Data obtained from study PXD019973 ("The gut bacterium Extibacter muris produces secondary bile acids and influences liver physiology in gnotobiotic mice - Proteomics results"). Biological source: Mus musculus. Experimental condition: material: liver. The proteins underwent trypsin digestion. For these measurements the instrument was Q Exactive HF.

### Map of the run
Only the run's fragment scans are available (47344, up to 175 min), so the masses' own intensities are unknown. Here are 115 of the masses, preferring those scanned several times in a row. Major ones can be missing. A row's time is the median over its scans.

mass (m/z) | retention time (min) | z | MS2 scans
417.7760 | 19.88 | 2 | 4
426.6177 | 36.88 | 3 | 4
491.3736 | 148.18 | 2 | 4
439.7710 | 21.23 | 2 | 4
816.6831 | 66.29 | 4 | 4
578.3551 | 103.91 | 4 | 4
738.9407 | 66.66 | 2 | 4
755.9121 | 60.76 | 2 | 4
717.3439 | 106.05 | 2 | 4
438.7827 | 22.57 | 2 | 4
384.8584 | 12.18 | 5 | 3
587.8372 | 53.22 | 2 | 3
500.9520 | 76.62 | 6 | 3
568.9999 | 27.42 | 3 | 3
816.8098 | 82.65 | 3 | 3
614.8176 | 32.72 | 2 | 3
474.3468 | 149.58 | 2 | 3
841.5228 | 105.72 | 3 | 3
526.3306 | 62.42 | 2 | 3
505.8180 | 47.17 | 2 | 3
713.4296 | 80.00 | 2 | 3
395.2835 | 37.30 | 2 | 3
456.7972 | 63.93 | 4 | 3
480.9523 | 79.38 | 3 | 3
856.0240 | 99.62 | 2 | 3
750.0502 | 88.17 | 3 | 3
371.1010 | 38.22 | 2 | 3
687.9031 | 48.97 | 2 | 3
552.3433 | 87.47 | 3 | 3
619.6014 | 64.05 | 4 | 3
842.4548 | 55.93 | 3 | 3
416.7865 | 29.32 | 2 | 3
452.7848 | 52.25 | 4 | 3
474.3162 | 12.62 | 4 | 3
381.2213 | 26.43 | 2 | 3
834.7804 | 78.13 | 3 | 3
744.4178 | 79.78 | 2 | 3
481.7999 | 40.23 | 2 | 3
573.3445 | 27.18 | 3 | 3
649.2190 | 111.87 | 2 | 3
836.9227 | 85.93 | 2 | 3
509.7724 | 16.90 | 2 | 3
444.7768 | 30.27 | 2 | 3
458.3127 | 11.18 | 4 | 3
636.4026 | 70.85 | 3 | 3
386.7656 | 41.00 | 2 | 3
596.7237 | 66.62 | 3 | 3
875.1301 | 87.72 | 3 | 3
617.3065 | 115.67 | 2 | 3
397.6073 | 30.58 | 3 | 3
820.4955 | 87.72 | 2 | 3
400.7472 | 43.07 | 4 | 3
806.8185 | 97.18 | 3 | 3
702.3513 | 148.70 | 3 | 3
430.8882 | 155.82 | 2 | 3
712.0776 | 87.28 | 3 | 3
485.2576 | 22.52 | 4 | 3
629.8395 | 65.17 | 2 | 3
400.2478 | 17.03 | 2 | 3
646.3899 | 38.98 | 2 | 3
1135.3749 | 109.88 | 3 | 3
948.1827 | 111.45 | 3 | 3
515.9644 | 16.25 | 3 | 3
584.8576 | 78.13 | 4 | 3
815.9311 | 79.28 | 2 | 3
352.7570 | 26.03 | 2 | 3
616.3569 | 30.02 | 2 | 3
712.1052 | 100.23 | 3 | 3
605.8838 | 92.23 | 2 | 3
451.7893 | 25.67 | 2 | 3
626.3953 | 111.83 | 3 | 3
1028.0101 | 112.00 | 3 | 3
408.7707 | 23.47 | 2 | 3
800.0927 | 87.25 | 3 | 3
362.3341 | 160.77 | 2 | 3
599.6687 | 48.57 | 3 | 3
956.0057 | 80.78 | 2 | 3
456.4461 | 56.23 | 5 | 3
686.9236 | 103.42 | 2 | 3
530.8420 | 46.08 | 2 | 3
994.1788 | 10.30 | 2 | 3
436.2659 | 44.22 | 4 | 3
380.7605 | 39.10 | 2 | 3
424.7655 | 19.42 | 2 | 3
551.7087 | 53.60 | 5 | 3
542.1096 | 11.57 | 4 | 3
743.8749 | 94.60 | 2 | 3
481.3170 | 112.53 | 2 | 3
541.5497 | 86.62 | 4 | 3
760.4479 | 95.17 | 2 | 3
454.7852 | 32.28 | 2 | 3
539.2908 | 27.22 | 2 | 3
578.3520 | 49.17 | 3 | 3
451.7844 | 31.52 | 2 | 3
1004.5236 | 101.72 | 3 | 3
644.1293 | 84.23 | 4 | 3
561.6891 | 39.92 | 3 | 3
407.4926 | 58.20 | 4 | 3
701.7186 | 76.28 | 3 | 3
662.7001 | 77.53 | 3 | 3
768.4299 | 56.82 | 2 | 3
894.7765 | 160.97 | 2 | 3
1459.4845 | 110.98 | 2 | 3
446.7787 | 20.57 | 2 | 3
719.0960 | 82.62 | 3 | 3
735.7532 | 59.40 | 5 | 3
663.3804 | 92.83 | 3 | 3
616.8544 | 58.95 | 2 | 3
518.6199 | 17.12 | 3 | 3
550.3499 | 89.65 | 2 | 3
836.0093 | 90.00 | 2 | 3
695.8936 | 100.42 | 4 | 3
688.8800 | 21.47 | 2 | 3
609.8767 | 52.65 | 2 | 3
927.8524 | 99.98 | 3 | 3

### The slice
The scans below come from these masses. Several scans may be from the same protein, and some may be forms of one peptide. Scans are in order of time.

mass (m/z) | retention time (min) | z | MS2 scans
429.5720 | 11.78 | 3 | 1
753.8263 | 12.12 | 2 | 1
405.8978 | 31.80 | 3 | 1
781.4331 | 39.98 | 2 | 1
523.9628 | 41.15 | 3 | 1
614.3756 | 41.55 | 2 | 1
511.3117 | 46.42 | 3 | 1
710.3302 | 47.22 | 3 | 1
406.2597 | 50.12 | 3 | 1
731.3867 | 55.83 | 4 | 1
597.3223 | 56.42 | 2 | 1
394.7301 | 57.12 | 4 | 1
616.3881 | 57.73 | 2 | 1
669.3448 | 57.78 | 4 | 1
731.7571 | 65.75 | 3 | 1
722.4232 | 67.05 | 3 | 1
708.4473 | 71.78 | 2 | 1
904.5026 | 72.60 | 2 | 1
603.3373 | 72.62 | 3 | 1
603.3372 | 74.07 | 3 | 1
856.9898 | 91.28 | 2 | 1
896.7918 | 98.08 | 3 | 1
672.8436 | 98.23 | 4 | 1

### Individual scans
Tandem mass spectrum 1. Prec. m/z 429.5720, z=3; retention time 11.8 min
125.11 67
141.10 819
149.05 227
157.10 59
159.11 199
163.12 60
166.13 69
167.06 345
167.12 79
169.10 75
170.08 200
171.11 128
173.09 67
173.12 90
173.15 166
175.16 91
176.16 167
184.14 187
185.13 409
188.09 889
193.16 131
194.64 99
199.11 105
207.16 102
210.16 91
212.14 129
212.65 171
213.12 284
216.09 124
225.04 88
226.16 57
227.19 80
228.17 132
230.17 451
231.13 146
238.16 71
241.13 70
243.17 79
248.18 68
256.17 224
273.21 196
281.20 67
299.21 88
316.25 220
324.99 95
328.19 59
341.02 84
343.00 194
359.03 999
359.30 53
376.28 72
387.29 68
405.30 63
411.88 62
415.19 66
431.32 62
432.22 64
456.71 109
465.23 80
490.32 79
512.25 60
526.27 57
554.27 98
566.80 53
Peptide matches:
1. REERPENK[TMT6plex] | tentative, 40%
2. something unlisted | tentative, 60%
From: Protein PRRC2C (Prrc2c, Q3TLH4), if the peptide is right
Peak labels: tag ion = 230.17 | y1 = 376.28 | b3 = 415.19 | y2 = 490.32 | b4-NH3 = 554.27

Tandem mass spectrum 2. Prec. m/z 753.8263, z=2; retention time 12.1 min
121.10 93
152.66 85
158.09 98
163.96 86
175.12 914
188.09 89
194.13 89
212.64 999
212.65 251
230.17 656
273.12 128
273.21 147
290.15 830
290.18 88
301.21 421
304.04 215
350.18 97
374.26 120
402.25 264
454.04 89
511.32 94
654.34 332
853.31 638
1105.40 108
Peptide matches:
1. [TMT6plex]-ATHDGSSC[Carbamidomethyl]GDDR | good, 90%
From: Lysosome-associated membrane glycoprotein 2 (Lamp2, P17047)
Peak labels: y1-NH3 = 158.09 | y1 = 175.12 | tag ion = 230.17 | y2-NH3 = 273.12 | a1 = 273.21 | y2 = 290.15 | b1 = 301.21 | a2 = 374.26 | b2 = 402.25 | a3 = 511.32 | b4 = 654.34 | y8 = 853.31 | y10 = 1105.40

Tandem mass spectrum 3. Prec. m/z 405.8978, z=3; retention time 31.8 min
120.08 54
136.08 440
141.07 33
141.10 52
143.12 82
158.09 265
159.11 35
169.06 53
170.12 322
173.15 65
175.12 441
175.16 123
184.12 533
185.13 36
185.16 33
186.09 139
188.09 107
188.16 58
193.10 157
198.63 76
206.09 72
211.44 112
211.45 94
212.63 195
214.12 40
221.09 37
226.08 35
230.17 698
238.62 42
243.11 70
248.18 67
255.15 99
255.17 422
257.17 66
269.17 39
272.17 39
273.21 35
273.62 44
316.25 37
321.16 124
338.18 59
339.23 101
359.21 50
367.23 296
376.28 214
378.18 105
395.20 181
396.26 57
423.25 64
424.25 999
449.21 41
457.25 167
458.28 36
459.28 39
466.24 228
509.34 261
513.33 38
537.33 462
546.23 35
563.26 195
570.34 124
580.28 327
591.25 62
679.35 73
Peptide matches:
1. [TMT6plex]-HGLVNAGYR | firm, 99%
From: Sarcosine dehydrogenase, mitochondrial (Sardh, Q99LB7)
Peak labels: imm(Y) = 136.08 | y1-NH3 = 158.09 | y1 = 175.12 | b1 2+ = 184.12 | int. NA = 186.09 | int. GY-CO = 193.10 | b2 2+ = 212.63 | int. VN = 214.12 | int. GY = 221.09 | tag ion = 230.17 | int. NAG = 243.11 | b3 2+ = 269.17 | y2-NH3 = 321.16 | y2 = 338.18 | a1 = 339.23 | b1 = 367.23 | y3-NH3 = 378.18 | y3 = 395.20 | a2 = 396.26 | b2 = 424.25 | y4-NH3 = 449.21 | y4 = 466.24 | a3 = 509.34 | b3 = 537.33 | y5-NH3 = 563.26 | y5 = 580.28 | y6 = 679.35

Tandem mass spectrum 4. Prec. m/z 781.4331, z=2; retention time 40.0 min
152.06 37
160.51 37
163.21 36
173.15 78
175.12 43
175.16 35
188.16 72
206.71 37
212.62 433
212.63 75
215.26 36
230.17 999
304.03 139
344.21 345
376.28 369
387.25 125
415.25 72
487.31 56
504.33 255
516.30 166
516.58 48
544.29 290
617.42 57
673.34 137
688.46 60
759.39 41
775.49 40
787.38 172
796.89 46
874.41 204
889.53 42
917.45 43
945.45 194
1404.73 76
Peptide matches:
1. [TMT6plex]-NAEENSAIQK[TMT6plex] | firm, 99%
From: Mannose-binding protein C (Mbl2, P41317)
Peak labels: tag ion = 230.17 | b1 = 344.21 | y1 = 376.28 | a2 = 387.25 | b2 = 415.25 | y2-NH3 = 487.31 | y2 = 504.33 | a3 = 516.30 | b3 = 544.29 | y3 = 617.42 | b4 = 673.34 | y4 = 688.46 | y5 = 775.49 | b5 = 787.38 | b6 = 874.41 | y6 = 889.53 | a7 = 917.45 | b7 = 945.45

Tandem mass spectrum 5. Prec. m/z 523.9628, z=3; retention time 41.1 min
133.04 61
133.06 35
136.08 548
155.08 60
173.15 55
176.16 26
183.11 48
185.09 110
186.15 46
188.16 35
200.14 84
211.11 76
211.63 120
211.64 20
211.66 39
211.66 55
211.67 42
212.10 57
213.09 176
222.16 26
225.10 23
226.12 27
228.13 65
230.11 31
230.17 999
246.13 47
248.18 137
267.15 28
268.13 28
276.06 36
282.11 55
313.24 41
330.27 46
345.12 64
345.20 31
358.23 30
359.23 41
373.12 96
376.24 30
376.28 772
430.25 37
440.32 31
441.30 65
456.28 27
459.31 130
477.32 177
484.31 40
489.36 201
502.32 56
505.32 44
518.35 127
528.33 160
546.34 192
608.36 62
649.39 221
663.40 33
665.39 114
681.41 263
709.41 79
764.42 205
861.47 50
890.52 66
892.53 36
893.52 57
Peptide matches:
1. K[TMT6plex]TSYPDC[Carbamidomethyl]IK[TMT6plex] | good, 95%
From: Serotransferrin (Tf, Q921I1)
Peak labels: imm(C(cam)) = 133.04 | imm(Y) = 136.08 | int. PD-CO = 185.09 | int. PD = 213.09 | tag ion = 230.17 | int. DC[Carbamidomethyl] = 276.06 | a1 = 330.27 | int. PDC[Carbamidomethyl] = 373.12 | y1 = 376.28 | b2-H2O = 441.30 | b2 = 459.31 | y2 = 489.36 | a3 = 518.35 | b3-H2O = 528.33 | b3 = 546.34 | y3 = 649.39 | a4 = 681.41 | b4 = 709.41 | y4 = 764.42 | y5 = 861.47

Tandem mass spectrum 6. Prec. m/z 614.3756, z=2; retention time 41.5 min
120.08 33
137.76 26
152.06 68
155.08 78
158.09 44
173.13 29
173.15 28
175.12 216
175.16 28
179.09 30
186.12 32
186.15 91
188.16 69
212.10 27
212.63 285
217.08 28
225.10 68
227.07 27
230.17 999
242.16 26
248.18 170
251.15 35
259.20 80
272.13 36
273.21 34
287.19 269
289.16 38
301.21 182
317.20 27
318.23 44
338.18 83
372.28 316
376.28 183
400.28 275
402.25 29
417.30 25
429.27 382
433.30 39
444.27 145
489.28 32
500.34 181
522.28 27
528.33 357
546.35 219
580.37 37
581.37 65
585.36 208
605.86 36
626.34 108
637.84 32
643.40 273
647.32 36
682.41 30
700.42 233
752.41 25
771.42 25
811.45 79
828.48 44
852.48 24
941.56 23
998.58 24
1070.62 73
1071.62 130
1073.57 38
Peptide matches:
1. [TMT6plex]-GLQGPP[Oxidation]GK[TMT6plex] | good, 90%
From: Mannose-binding protein C (Mbl2, P41317) (or a close relative)
Peak labels: int. GP = 155.08 | tag ion = 230.17 | a1 = 259.20 | b1 = 287.19 | a2 = 372.28 | y1 = 376.28 | b2 = 400.28 | y2 = 433.30 | a3 = 500.34 | b3 = 528.33 | y3 = 546.35 | b4 = 585.36 | precursor-NH3 2+ = 605.86 | y4 = 643.40 | b5 = 682.41 | y5 = 700.42 | y6-NH3 = 811.45 | y6 = 828.48 | b7 = 852.48 | y7 = 941.56

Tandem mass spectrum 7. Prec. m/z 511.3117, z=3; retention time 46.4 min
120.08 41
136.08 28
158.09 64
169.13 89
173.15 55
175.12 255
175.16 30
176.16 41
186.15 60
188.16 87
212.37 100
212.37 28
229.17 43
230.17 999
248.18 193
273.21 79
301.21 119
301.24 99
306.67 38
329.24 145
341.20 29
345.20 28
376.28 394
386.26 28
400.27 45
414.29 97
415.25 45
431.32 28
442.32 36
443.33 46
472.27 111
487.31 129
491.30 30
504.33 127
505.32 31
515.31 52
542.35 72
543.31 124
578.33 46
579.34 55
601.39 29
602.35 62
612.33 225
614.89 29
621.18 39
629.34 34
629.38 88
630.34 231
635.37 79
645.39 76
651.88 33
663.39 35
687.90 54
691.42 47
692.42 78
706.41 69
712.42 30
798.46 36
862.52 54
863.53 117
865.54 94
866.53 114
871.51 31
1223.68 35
Peptide matches:
1. [TMT6plex]-ALQSIEK[TMT6plex]ER | good, 90%
From: Transmembrane protein 205 (Tmem205, Q91XE8)
Peak labels: y1-NH3 = 158.09 | y1 = 175.12 | tag ion = 230.17 | a1 = 273.21 | b1 = 301.21 | b2 = 414.29 | b3 = 542.35 | a4 = 601.39 | b7 2+ = 614.89 | b4 = 629.38 | b6 = 871.51
Likely also present: [TMT6plex]-GQGASPVAMQK[TMT6plex]/3 at m/z 511.29, with y1 = 376.28 | b2 = 415.25 | b3 = 472.27 | y2 = 504.33 | b4 = 543.31 | b5 = 630.34 | y3 = 635.37 | y4 = 706.41

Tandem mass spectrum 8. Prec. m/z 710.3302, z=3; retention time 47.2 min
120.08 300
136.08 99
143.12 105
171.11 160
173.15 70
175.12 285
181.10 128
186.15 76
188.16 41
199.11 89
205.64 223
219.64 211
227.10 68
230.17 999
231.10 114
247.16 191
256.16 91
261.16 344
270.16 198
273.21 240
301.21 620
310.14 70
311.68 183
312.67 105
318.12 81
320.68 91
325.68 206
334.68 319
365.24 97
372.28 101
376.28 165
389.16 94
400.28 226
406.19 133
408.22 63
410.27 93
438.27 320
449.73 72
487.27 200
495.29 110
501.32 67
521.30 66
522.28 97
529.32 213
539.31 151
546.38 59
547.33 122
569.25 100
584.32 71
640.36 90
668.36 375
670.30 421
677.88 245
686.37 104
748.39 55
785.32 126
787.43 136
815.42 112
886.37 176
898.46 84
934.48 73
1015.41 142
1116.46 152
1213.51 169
Peptide matches:
1. [TMT6plex]-AHTEFTPTETDTYAC[Carbamidomethyl]R | firm, 99%
From: Beta-2-microglobulin (B2m, P01887)
Peak labels: imm(F) = 120.08 | imm(Y) = 136.08 | int. TP-CO = 171.11 | y1 = 175.12 | int. TP-H2O = 181.10 | int. TP = 199.11 | b2 2+ = 219.64 | tag ion = 230.17 | int. TE = 231.10 | b3-H2O 2+ = 261.16 | b3 2+ = 270.16 | a1 = 273.21 | b1 = 301.21 | y2-NH3 = 318.12 | b4-H2O 2+ = 325.68 | b4 2+ = 334.68 | y3-NH3 = 389.16 | y3 = 406.19 | b5 2+ = 408.22 | a2 = 410.27 | b2 = 438.27 | b6-H2O 2+ = 449.73 | b3-H2O = 521.30 | b3 = 539.31 | y4 = 569.25 | a4 = 640.36 | b4 = 668.36 | y5 = 670.30 | y6 = 785.32 | a5 = 787.43 | b5 = 815.42 | y7 = 886.37 | b6-H2O = 898.46 | y8 = 1015.41 | y9 = 1116.46 | y10 = 1213.51

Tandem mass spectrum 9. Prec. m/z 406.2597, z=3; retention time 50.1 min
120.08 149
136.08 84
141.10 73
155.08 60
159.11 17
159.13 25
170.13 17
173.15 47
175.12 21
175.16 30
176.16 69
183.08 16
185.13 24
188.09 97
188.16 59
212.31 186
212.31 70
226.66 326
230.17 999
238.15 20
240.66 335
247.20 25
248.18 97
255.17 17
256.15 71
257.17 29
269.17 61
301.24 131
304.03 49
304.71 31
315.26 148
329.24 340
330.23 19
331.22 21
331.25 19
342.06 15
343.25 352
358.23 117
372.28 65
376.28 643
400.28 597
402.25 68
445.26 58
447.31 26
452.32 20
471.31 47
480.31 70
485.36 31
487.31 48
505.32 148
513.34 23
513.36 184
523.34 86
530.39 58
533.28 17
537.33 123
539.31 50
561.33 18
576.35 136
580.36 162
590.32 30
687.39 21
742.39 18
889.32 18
Peptide matches: unassigned

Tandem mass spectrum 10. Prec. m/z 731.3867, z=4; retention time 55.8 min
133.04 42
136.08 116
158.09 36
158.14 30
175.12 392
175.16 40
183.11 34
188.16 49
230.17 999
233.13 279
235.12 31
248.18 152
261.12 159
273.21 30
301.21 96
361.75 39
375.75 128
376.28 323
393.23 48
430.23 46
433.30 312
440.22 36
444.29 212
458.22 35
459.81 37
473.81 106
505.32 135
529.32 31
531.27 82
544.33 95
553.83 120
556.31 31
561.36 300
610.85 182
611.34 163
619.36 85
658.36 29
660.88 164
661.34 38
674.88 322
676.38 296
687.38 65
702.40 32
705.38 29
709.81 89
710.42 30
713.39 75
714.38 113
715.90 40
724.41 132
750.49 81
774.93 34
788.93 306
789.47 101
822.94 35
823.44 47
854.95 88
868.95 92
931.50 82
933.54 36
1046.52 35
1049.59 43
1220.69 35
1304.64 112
Peptide matches:
1. [TMT6plex]-YK[TMT6plex]PVC[Carbamidomethyl]NQVEC[Carbamidomethyl]HPYLN[Deamidated]QGK[TMT6plex] | firm, 99%
From: Estradiol 17 beta-dehydrogenase 5 (Akr1c6, P70694)
Peak labels: imm(C(cam)) = 133.04 | imm(Y) = 136.08 | tag ion = 230.17 | int. PY-CO = 233.13 | int. HP = 235.12 | int. PY = 261.12 | b2 2+ = 375.75 | y1 = 376.28 | b1 = 393.23 | y2 = 433.30 | b4 2+ = 473.81 | y3-NH3 = 544.33 | b5 2+ = 553.83 | y3 = 561.36 | b6 2+ = 610.85 | b7 2+ = 674.88 | y4 = 676.38 | b8-NH3 2+ = 715.90 | b8 2+ = 724.41 | b2 = 750.49 | b9 2+ = 788.93 | y5 = 789.47 | b10 2+ = 868.95 | y7 = 1049.59 | b6 = 1220.69

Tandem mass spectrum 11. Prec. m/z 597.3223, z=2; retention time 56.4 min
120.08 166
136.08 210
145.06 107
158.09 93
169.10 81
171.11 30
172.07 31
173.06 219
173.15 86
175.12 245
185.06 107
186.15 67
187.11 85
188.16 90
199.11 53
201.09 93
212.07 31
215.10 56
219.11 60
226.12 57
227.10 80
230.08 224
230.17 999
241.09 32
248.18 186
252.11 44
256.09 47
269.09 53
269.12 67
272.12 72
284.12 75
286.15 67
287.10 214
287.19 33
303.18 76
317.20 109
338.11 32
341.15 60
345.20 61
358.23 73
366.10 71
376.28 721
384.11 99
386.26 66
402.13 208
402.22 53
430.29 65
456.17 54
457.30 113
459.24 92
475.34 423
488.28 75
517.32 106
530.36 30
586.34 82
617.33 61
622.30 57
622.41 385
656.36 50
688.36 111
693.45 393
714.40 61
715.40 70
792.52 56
Peptide matches:
1. DGGGDVAFVK[TMT6plex] | firm, 99%
From: Serotransferrin (Tf, Q921I1)
Peak labels: imm(F) = 120.08 | a2 = 145.06 | int. VA = 171.11 | int. GGG = 172.07 | b2 = 173.06 | int. DV-CO = 187.11 | b3-H2O = 212.07 | int. DV = 215.10 | int. AF = 219.11 | b3 = 230.08 | tag ion = 230.17 | b4-H2O = 269.09 | int. GDV = 272.12 | b4 = 287.10 | y1 = 376.28 | b5-H2O = 384.11 | b5 = 402.13 | y2 = 475.34 | y3 = 622.41 | y4 = 693.45 | y5 = 792.52

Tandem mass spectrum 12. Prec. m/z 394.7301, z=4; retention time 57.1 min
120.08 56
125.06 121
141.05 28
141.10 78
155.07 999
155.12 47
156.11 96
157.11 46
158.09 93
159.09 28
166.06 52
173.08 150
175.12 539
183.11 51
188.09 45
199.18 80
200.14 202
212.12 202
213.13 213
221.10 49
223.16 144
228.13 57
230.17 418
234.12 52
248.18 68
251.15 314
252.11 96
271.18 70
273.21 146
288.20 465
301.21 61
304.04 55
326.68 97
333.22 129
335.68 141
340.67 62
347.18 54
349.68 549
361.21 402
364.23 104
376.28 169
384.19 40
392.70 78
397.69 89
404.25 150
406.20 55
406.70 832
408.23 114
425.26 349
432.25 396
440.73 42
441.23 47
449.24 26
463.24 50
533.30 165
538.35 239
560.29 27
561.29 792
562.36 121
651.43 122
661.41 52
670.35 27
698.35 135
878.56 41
Peptide matches:
1. [TMT6plex]-MAEHNLLLHLR | firm, 99%
From: Endoribonuclease LACTB2 (Lactb2, Q99KR3)
Peak labels: y1-H2O = 157.11 | y1-NH3 = 158.09 | y1 = 175.12 | int. NL-CO = 200.14 | y3 2+ = 213.13 | int. LH-CO = 223.16 | int. NL = 228.13 | tag ion = 230.17 | int. LH = 251.15 | int. HN = 252.11 | y2-NH3 = 271.18 | y2 = 288.20 | a1 = 333.22 | b4-H2O 2+ = 340.67 | b4 2+ = 349.68 | b1 = 361.21 | int. LLH = 364.23 | b5-H2O 2+ = 397.69 | a2 = 404.25 | b5 2+ = 406.70 | y3-NH3 = 408.23 | y3 = 425.26 | b2 = 432.25 | b6 2+ = 463.24 | a3 = 533.30 | y4 = 538.35 | b3 = 561.29 | y5 = 651.43 | a4 = 670.35 | b4 = 698.35 | y7 = 878.56

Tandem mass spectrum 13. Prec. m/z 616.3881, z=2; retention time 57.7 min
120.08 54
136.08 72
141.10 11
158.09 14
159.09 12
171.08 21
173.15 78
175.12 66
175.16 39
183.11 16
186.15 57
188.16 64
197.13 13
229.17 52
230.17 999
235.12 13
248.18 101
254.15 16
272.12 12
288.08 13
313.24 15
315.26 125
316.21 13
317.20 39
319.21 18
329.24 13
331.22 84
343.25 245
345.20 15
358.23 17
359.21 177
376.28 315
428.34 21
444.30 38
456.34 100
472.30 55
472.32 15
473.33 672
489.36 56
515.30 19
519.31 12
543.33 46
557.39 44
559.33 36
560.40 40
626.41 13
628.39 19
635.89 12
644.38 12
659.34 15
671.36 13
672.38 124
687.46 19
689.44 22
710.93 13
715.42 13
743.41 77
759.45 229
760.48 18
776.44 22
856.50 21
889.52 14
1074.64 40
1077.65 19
Peptide matches:
1. [TMT6plex]-EIAEAIK[TMT6plex] | firm, 99%
From: 45 kDa calcium-binding protein (Sdf4, Q61112)
Peak labels: tag ion = 230.17 | int. AEA = 272.12 | a1 = 331.22 | b1 = 359.21 | y1 = 376.28 | a2 = 444.30 | b2 = 472.30 | y2 = 489.36 | b3 = 543.33 | y3 = 560.40 | a4 = 644.38 | b4 = 672.38 | y4 = 689.44 | a5 = 715.42 | b5 = 743.41 | y5 = 760.48 | b6 = 856.50

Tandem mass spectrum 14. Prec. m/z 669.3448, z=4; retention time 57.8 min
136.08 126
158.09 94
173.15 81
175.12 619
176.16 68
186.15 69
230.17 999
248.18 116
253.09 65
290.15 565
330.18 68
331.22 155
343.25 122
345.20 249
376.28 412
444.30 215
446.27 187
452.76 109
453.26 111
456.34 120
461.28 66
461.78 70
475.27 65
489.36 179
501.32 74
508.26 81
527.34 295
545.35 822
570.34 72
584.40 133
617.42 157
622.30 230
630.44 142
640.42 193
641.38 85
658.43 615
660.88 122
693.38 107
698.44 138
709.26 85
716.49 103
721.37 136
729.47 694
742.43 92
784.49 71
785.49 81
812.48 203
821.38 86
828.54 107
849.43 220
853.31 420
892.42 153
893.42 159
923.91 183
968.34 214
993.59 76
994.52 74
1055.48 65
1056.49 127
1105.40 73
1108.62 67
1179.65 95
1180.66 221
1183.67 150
Against scan 2, the neutral mass is about 1167.71 Da heavier. Shared peaks include that scan's y1, y2, y8 and y10.
Peptide matches:
1. [TMT6plex]-TITIAVPDK[TMT6plex]ATHDGSSC[Carbamidomethyl]GDDR | firm, 99%
From: Lysosome-associated membrane glycoprotein 2 (Lamp2, P17047)
Peak labels: y1-NH3 = 158.09 | y1 = 175.12 | tag ion = 230.17 | int. HD = 253.09 | y2 = 290.15 | b1 = 331.22 | b2 = 444.30 | b3-H2O = 527.34 | b3 = 545.35 | int. PDK[TMT6plex] = 570.34 | a4 = 630.44 | b4-H2O = 640.42 | int. PDK[TMT6plex]A = 641.38 | b4 = 658.43 | y6 = 709.26 | b5 = 729.47 | int. PDK[TMT6plex]AT = 742.43 | b11 2+ = 785.49 | b6 = 828.54 | y8 = 853.31 | y15 2+ = 923.91 | y9 = 968.34 | y10 = 1105.40
Likely also present: [TMT6plex]-DYNVQIK[TMT6plex]/2 at m/z 669.40, with y1 = 376.28 | y2 = 489.36 | b2 = 508.26 | y3 = 617.42 | b3 = 622.30 | y4 = 716.49 | b4 = 721.37 | b5 = 849.43 | y6 = 993.59

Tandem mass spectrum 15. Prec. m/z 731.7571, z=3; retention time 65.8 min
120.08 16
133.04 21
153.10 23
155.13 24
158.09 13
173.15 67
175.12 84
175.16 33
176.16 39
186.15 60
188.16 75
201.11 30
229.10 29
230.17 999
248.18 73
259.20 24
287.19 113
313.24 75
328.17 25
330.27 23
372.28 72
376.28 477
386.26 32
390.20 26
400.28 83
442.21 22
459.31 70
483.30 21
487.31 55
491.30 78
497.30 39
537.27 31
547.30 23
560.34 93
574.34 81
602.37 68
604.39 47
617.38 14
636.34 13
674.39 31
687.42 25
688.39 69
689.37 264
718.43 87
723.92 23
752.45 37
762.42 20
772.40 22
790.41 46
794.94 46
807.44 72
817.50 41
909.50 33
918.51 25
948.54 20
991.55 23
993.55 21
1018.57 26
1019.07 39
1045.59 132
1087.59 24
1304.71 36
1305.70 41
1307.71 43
Peptide matches:
1. [TMT6plex]-GLSSDTK[TMT6plex]PMVNLDK[TMT6plex] with an M+1 precursor | good, 90%
2. [TMT6plex]-C[Carbamidomethyl]FVK[TMT6plex]LPEGTTPEK[TMT6plex] | speculative, 5%
From: SAP domain-containing ribonucleoprotein (Sarnp, Q9D1J3)
Peak labels (best match): int. PM-CO = 201.11 | int. PM = 229.10 | tag ion = 230.17 | a1 = 259.20 | b1 = 287.19 | int. PMV = 328.17 | a2 = 372.28 | y1 = 376.28 | b2 = 400.28 | int. PMVN = 442.21 | a3 = 459.31 | b3 = 487.31 | y2 = 491.30 | b4 = 574.34 | y3 = 604.39 | b9 2+ = 688.39 | b5 = 689.37 | y4 = 718.43 | y9 2+ = 752.45 | a6 = 762.42 | b6-H2O = 772.40 | b6 = 790.41 | b11 2+ = 794.94 | y5 = 817.50 | y6 = 948.54 | y7 = 1045.59

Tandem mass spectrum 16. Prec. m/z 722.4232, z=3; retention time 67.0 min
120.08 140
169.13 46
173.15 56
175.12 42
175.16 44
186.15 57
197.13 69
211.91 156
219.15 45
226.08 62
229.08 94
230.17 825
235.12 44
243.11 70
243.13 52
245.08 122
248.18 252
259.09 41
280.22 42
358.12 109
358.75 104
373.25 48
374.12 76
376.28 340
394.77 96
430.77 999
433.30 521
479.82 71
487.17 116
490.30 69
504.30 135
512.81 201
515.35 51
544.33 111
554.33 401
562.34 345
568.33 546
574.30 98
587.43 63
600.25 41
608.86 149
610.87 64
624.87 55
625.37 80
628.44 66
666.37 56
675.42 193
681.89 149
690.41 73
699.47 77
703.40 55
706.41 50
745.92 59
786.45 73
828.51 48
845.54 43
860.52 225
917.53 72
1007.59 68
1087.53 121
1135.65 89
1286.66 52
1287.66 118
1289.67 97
Peptide matches:
1. [TMT6plex]-K[TMT6plex]GTDFQLNQLEGK[TMT6plex] | firm, 99%
From: Serotransferrin (Tf, Q921I1)
Peak labels: imm(F) = 120.08 | tag ion = 230.17 | int. NQ = 243.11 | int. LE = 243.13 | b3 2+ = 373.25 | y1 = 376.28 | b4 2+ = 430.77 | y2 = 433.30 | b5 2+ = 504.30 | y3-H2O = 544.33 | y3 = 562.34 | b6 2+ = 568.33 | b1 = 587.43 | b7 2+ = 624.87 | b7 2+ isotope = 625.37 | y4 = 675.42 | b8 2+ = 681.89 | b9 2+ = 745.92 | y5-NH3 = 786.45 | b4 = 860.52 | y6 = 917.53 | b5 = 1007.59 | b6 = 1135.65

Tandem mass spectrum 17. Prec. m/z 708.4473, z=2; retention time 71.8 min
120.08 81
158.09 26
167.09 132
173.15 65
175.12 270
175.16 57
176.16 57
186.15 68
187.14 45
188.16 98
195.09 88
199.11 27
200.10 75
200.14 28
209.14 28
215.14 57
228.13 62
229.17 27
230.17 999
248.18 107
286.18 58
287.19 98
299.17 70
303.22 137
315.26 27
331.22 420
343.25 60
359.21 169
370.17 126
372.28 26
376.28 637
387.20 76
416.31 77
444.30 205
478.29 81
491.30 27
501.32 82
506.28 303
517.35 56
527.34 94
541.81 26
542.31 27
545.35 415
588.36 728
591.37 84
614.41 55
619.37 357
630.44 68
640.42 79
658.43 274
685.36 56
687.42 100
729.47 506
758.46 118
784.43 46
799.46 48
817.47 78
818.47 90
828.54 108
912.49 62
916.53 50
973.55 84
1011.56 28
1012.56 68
Against scan 14, this peptide measures about 1258.47 Da lighter. Recurring here: scan 14's b1, b2, b3, b4, b5 and b6.
Peptide matches:
1. [TMT6plex]-TITIAVPDK[TMT6plex] | firm, 99%
From: Lysosome-associated membrane glycoprotein 2 (Lamp2, P17047)
Peak labels: int. IT-CO = 187.14 | int. IT = 215.14 | tag ion = 230.17 | int. TIA = 286.18 | a1 = 303.22 | b1 = 331.22 | y1 = 376.28 | a2 = 416.31 | b2 = 444.30 | y7-NH3 2+ = 478.29 | y2 = 491.30 | a3 = 517.35 | b3-H2O = 527.34 | b3 = 545.35 | y3 = 588.36 | a4 = 630.44 | b4-H2O = 640.42 | b4 = 658.43 | y4 = 687.42 | b5 = 729.47 | y5 = 758.46 | b6 = 828.54

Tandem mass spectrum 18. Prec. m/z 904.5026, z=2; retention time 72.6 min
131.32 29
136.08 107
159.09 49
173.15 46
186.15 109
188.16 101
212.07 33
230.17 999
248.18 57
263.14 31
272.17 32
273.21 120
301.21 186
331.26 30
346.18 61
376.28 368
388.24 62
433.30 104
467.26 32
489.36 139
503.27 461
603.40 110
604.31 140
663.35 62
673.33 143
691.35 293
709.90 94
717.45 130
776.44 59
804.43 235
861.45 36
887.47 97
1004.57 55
Peptide matches:
1. [TMT6plex]-ASDTSITWNNLK[TMT6plex] | firm, 99%
From: Serotransferrin (Tf, Q921I1)
Peak labels: imm(W) = 159.09 | tag ion = 230.17 | a1 = 273.21 | b1 = 301.21 | y1 = 376.28 | b2 = 388.24 | y2 = 489.36 | b3 = 503.27 | y3 = 603.40 | b4 = 604.31 | a5 = 663.35 | b5-H2O = 673.33 | b5 = 691.35 | y4 = 717.45 | a6 = 776.44 | b6 = 804.43 | b7-H2O = 887.47 | y6 = 1004.57

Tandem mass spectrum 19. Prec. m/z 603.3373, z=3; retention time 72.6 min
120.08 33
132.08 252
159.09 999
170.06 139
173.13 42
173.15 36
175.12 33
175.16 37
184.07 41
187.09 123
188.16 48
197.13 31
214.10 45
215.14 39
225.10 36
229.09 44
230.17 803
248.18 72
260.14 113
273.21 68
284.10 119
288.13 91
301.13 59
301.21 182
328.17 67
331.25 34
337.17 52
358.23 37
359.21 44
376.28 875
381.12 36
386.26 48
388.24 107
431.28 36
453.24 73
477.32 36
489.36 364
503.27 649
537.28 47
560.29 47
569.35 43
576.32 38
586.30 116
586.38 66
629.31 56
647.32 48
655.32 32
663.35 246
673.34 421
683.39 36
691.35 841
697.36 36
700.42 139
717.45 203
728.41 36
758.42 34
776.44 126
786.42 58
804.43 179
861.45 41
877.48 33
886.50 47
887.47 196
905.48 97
Same neutral mass as scan 18, in a different charge state and at about the same time. Recurring here: scan 18's b1, b2, b3, b5, b6, y1, y2 and y4.
Peptide matches:
1. [TMT6plex]-ASDTSITWNNLK[TMT6plex] | firm, 99%
From: Serotransferrin (Tf, Q921I1)
Peak labels: imm(W) = 159.09 | int. IT-H2O = 197.13 | int. IT = 215.14 | int. NN = 229.09 | tag ion = 230.17 | int. TW-CO = 260.14 | a1 = 273.21 | int. TW = 288.13 | int. WN = 301.13 | b1 = 301.21 | y1 = 376.28 | b2 = 388.24 | y2 = 489.36 | b3 = 503.27 | b4-H2O = 586.30 | y3-NH3 = 586.38 | a5 = 663.35 | b5-H2O = 673.34 | b5 = 691.35 | y4-NH3 = 700.42 | y4 = 717.45 | a6 = 776.44 | b6-H2O = 786.42 | b6 = 804.43 | a7 = 877.48 | y5-NH3 = 886.50 | b7-H2O = 887.47 | b7 = 905.48

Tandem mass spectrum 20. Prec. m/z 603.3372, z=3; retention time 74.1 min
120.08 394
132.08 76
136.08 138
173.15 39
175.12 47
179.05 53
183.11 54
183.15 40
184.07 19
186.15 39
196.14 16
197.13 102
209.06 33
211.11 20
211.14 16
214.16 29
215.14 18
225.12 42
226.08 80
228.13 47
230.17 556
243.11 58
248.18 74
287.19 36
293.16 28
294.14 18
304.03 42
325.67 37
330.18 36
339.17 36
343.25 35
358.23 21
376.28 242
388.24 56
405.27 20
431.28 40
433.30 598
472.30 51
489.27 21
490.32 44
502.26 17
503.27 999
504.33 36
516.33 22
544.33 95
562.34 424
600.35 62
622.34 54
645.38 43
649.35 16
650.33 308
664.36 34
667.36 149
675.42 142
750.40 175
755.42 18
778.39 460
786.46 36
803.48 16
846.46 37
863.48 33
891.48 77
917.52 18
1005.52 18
Compared with scan 16, this peptide measures about 357.26 Da lighter. Recurring here: scan 16's y1, y2, y3, y4 and y6. Shifted by that mass: scan 16's b4 to 503.27 (b3 here), b5 to 650.33 (b4 here), b6 to 778.39 (b5 here).
Peptide matches:
1. [TMT6plex]-GTDFQLNQLEGK[TMT6plex] | firm, 99%
From: Serotransferrin (Tf, Q921I1)
Peak labels: imm(F) = 120.08 | int. LN = 228.13 | tag ion = 230.17 | int. NQ = 243.11 | b1 = 287.19 | y1 = 376.28 | b2 = 388.24 | y2 = 433.30 | b3 = 503.27 | y3-H2O = 544.33 | y3 = 562.34 | a4 = 622.34 | b4 = 650.33 | y4 = 675.42 | a5 = 750.40 | b5 = 778.39 | y5-NH3 = 786.46 | y5 = 803.48 | a6 = 863.48 | b6 = 891.48 | y6 = 917.52 | b7 = 1005.52

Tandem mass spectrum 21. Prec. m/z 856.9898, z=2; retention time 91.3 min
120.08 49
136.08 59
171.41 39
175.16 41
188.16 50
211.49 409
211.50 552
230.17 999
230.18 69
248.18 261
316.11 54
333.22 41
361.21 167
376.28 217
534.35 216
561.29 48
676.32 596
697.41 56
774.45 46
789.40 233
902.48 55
Peptide matches: unidentified

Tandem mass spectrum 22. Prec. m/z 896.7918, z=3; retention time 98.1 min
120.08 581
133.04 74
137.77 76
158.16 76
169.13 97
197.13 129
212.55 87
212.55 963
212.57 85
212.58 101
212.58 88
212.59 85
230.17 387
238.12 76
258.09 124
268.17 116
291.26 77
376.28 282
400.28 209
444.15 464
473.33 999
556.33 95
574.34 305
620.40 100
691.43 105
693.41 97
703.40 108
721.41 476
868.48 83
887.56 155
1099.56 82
Peptide matches:
1. [TMT6plex]-AVSSFFSGSC[Carbamidomethyl]VPC[Carbamidomethyl]ADPVAFPK[TMT6plex] | firm, 99%
From: Serotransferrin (Tf, Q921I1)
Peak labels: imm(F) = 120.08 | imm(C(cam)) = 133.04 | int. VP-CO = 169.13 | int. VP = 197.13 | tag ion = 230.17 | int. PC[Carbamidomethyl] = 258.09 | int. PVA = 268.17 | y1 = 376.28 | b2 = 400.28 | int. PC[Carbamidomethyl]AD = 444.15 | y2 = 473.33 | b4-H2O = 556.33 | b4 = 574.34 | y3 = 620.40 | y4 = 691.43 | a5 = 693.41 | b5-H2O = 703.40 | b5 = 721.41 | b6 = 868.48 | y6 = 887.56 | b9 = 1099.56

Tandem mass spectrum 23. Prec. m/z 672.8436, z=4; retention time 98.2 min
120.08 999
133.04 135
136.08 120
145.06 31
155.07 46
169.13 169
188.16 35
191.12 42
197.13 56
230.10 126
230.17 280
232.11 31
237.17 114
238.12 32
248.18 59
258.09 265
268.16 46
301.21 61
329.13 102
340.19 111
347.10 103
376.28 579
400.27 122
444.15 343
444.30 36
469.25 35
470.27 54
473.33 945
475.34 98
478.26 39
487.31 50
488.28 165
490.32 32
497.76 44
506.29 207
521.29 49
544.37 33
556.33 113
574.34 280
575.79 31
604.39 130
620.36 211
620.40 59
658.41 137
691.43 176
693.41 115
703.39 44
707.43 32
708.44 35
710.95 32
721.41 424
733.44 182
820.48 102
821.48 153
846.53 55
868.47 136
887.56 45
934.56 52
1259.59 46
Same neutral mass as scan 22, at another charge and at about the same time. The peaks in common include that scan's b4, b5, b6, y1, y2, y3, y4 and y6.
Peptide matches:
1. [TMT6plex]-AVSSFFSGSC[Carbamidomethyl]VPC[Carbamidomethyl]ADPVAFPK[TMT6plex] | firm, 99%
From: Serotransferrin (Tf, Q921I1)
Peak labels: imm(F) = 120.08 | imm(C(cam)) = 133.04 | int. SG = 145.06 | int. VP-CO = 169.13 | int. VP = 197.13 | int. PC[Carbamidomethyl]-CO = 230.10 | tag ion = 230.17 | y2 2+ = 237.17 | int. PC[Carbamidomethyl] = 258.09 | int. PVA = 268.16 | b1 = 301.21 | int. PC[Carbamidomethyl]A = 329.13 | int. C[Carbamidomethyl]AD = 347.10 | y1 = 376.28 | b2 = 400.27 | int. PC[Carbamidomethyl]AD = 444.15 | y2 = 473.33 | b3 = 487.31 | b4-H2O = 556.33 | b4 = 574.34 | y3 = 620.40 | y4 = 691.43 | a5 = 693.41 | b5-H2O = 703.39 | b5 = 721.41 | b6 = 868.47 | y6 = 887.56 | b10 = 1259.59

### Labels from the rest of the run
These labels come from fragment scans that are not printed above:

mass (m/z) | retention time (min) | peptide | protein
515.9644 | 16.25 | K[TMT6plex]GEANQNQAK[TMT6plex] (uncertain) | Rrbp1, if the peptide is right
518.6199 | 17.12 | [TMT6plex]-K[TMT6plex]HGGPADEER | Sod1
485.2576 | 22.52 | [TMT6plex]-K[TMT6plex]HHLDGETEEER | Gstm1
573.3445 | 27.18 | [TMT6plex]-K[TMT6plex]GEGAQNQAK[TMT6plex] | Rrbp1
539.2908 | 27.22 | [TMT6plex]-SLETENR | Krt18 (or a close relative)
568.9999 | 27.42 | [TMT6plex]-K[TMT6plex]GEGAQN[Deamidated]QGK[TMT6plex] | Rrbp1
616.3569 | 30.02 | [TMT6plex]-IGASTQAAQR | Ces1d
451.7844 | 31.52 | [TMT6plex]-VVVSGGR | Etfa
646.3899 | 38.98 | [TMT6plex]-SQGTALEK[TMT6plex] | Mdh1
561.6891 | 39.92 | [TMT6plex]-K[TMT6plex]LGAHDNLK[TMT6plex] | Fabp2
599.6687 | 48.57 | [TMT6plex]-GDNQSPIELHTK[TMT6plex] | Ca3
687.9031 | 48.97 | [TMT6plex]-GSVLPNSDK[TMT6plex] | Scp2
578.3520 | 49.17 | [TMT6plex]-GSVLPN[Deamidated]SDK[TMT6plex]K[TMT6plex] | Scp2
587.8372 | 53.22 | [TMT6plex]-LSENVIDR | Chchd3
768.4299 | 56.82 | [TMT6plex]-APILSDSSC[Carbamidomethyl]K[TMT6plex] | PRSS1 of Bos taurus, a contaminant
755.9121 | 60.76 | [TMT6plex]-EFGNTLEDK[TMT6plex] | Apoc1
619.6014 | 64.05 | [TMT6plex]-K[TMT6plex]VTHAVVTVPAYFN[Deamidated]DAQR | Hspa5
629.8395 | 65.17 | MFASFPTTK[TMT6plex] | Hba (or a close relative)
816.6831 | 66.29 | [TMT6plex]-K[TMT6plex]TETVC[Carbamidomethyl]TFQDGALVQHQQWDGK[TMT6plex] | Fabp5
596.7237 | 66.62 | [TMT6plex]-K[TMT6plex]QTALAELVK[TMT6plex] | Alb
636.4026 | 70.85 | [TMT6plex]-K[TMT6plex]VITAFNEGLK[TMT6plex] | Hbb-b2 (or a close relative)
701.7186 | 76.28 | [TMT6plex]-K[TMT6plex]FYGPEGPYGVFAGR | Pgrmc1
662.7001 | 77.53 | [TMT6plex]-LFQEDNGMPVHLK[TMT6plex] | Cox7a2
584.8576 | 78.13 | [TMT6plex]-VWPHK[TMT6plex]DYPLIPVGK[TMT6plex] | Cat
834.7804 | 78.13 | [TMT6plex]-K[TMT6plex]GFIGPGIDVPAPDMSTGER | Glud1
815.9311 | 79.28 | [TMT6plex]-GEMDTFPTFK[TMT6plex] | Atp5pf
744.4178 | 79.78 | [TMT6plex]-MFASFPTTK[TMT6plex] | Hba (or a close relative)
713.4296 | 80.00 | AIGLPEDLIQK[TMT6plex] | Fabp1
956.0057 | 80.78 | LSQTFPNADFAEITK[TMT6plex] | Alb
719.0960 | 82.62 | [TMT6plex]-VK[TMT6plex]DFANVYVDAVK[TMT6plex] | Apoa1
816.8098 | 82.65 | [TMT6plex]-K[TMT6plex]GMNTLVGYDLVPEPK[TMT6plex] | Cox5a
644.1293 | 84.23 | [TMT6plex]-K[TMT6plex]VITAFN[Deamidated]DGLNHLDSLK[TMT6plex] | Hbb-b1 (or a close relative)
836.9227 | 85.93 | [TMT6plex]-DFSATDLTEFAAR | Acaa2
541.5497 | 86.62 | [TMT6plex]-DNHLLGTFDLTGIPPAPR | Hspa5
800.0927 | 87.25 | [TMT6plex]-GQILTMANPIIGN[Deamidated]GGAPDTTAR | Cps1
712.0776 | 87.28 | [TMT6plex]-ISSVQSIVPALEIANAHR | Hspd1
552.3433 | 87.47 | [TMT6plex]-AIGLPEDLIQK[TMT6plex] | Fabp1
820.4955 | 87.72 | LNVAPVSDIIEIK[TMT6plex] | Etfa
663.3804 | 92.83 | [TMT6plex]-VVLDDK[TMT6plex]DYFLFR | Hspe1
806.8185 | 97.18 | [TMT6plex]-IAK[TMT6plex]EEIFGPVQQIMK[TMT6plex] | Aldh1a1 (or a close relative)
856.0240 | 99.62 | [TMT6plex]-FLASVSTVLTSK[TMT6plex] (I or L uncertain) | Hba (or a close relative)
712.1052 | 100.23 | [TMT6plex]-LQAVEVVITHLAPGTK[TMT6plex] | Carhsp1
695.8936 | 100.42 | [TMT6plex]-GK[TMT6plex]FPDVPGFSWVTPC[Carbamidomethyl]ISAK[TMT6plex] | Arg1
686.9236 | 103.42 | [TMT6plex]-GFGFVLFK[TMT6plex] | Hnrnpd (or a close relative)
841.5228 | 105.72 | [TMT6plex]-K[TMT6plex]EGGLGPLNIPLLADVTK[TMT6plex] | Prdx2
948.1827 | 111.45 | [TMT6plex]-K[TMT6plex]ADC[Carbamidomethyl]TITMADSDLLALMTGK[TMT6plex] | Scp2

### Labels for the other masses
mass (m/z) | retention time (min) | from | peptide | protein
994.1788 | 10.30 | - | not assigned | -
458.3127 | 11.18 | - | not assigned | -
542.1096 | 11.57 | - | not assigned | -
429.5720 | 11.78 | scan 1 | REERPENK[TMT6plex] (only a guess) | Prrc2c, if the peptide is right
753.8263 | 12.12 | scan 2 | [TMT6plex]-ATHDGSSC[Carbamidomethyl]GDDR | Lamp2
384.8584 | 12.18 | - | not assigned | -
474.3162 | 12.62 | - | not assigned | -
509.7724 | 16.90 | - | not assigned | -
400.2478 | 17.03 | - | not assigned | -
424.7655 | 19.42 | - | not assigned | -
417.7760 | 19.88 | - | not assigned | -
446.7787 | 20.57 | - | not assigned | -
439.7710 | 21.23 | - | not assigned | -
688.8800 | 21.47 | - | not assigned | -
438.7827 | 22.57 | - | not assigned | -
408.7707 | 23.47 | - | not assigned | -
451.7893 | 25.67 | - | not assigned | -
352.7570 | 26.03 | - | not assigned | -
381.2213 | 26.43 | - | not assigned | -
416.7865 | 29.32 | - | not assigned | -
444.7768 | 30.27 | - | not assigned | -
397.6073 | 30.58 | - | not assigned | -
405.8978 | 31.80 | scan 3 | [TMT6plex]-HGLVNAGYR | Sardh
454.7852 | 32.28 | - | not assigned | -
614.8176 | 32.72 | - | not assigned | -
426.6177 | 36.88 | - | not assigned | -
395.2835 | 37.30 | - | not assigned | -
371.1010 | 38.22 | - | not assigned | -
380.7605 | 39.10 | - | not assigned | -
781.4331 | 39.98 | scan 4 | [TMT6plex]-NAEENSAIQK[TMT6plex] | Mbl2
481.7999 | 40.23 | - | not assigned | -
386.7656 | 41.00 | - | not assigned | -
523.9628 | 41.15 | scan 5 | K[TMT6plex]TSYPDC[Carbamidomethyl]IK[TMT6plex] | Tf
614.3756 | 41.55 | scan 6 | [TMT6plex]-GLQGPP[Oxidation]GK[TMT6plex] | Mbl2 (or a close relative)
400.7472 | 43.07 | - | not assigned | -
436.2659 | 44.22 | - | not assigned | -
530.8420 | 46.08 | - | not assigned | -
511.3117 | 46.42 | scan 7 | [TMT6plex]-ALQSIEK[TMT6plex]ER | Tmem205
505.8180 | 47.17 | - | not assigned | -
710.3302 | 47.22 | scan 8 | [TMT6plex]-AHTEFTPTETDTYAC[Carbamidomethyl]R | B2m
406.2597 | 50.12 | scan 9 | not assigned | -
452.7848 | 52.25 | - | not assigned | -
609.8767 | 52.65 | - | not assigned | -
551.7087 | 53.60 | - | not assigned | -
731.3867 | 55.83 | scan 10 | [TMT6plex]-YK[TMT6plex]PVC[Carbamidomethyl]NQVEC[Carbamidomethyl]HPYLN[Deamidated]QGK[TMT6plex] | Akr1c6
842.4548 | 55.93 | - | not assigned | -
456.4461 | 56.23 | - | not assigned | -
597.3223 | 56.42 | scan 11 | DGGGDVAFVK[TMT6plex] | Tf
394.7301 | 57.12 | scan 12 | [TMT6plex]-MAEHNLLLHLR | Lactb2
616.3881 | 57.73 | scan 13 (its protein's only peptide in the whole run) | [TMT6plex]-EIAEAIK[TMT6plex] | Sdf4 (rests on one peptide)
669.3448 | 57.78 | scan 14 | [TMT6plex]-TITIAVPDK[TMT6plex]ATHDGSSC[Carbamidomethyl]GDDR | Lamp2
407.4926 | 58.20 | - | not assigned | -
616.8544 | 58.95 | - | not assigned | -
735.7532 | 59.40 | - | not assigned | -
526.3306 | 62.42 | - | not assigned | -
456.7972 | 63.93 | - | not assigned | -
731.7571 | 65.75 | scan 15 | [TMT6plex]-GLSSDTK[TMT6plex]PMVNLDK[TMT6plex] with an M+1 precursor | Sarnp
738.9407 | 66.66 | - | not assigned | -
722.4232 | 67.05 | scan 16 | [TMT6plex]-K[TMT6plex]GTDFQLNQLEGK[TMT6plex] | Tf
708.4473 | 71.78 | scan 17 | [TMT6plex]-TITIAVPDK[TMT6plex] | Lamp2
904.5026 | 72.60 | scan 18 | [TMT6plex]-ASDTSITWNNLK[TMT6plex] | Tf
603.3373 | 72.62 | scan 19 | [TMT6plex]-ASDTSITWNNLK[TMT6plex] | Tf
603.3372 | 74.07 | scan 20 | [TMT6plex]-GTDFQLNQLEGK[TMT6plex] | Tf
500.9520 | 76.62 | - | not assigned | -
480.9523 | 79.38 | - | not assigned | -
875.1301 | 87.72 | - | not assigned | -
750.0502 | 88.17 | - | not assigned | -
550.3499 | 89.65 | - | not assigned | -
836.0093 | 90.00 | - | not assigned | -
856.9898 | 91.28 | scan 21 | not assigned | -
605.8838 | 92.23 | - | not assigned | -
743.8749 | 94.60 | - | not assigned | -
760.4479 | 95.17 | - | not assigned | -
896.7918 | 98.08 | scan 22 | [TMT6plex]-AVSSFFSGSC[Carbamidomethyl]VPC[Carbamidomethyl]ADPVAFPK[TMT6plex] | Tf
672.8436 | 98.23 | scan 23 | [TMT6plex]-AVSSFFSGSC[Carbamidomethyl]VPC[Carbamidomethyl]ADPVAFPK[TMT6plex] | Tf
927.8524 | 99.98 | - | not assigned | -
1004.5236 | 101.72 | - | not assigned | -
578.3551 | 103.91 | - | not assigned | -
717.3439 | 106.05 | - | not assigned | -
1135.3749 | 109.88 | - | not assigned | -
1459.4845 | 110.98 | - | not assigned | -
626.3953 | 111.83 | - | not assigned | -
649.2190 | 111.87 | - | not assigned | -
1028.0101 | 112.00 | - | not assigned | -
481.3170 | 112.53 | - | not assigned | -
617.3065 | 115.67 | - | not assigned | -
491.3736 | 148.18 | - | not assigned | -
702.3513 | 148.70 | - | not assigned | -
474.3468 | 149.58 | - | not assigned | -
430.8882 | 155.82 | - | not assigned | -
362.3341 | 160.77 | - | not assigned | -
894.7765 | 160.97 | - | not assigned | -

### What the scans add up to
- Scans 2, 14 and 17: 3 peptides of Lysosome-associated membrane glycoprotein 2 (Lamp2, P17047). These scans cover residues 59-79 of its 415 residues.
- Scans 4 and 6: 2 peptides of Mannose-binding protein C (Mbl2, P41317). These scans cover residues 64-71 and 163-172 of its 244 residues. 1 of the peptides could also come from a close relative.
- Scans 5, 11, 16, 18, 19, 20, 22 and 23: 6 peptides of Serotransferrin (Tf, Q921I1). These scans cover residues 61-69, 122-134, 168-188, 216-225 and 456-467 of its 697 residues.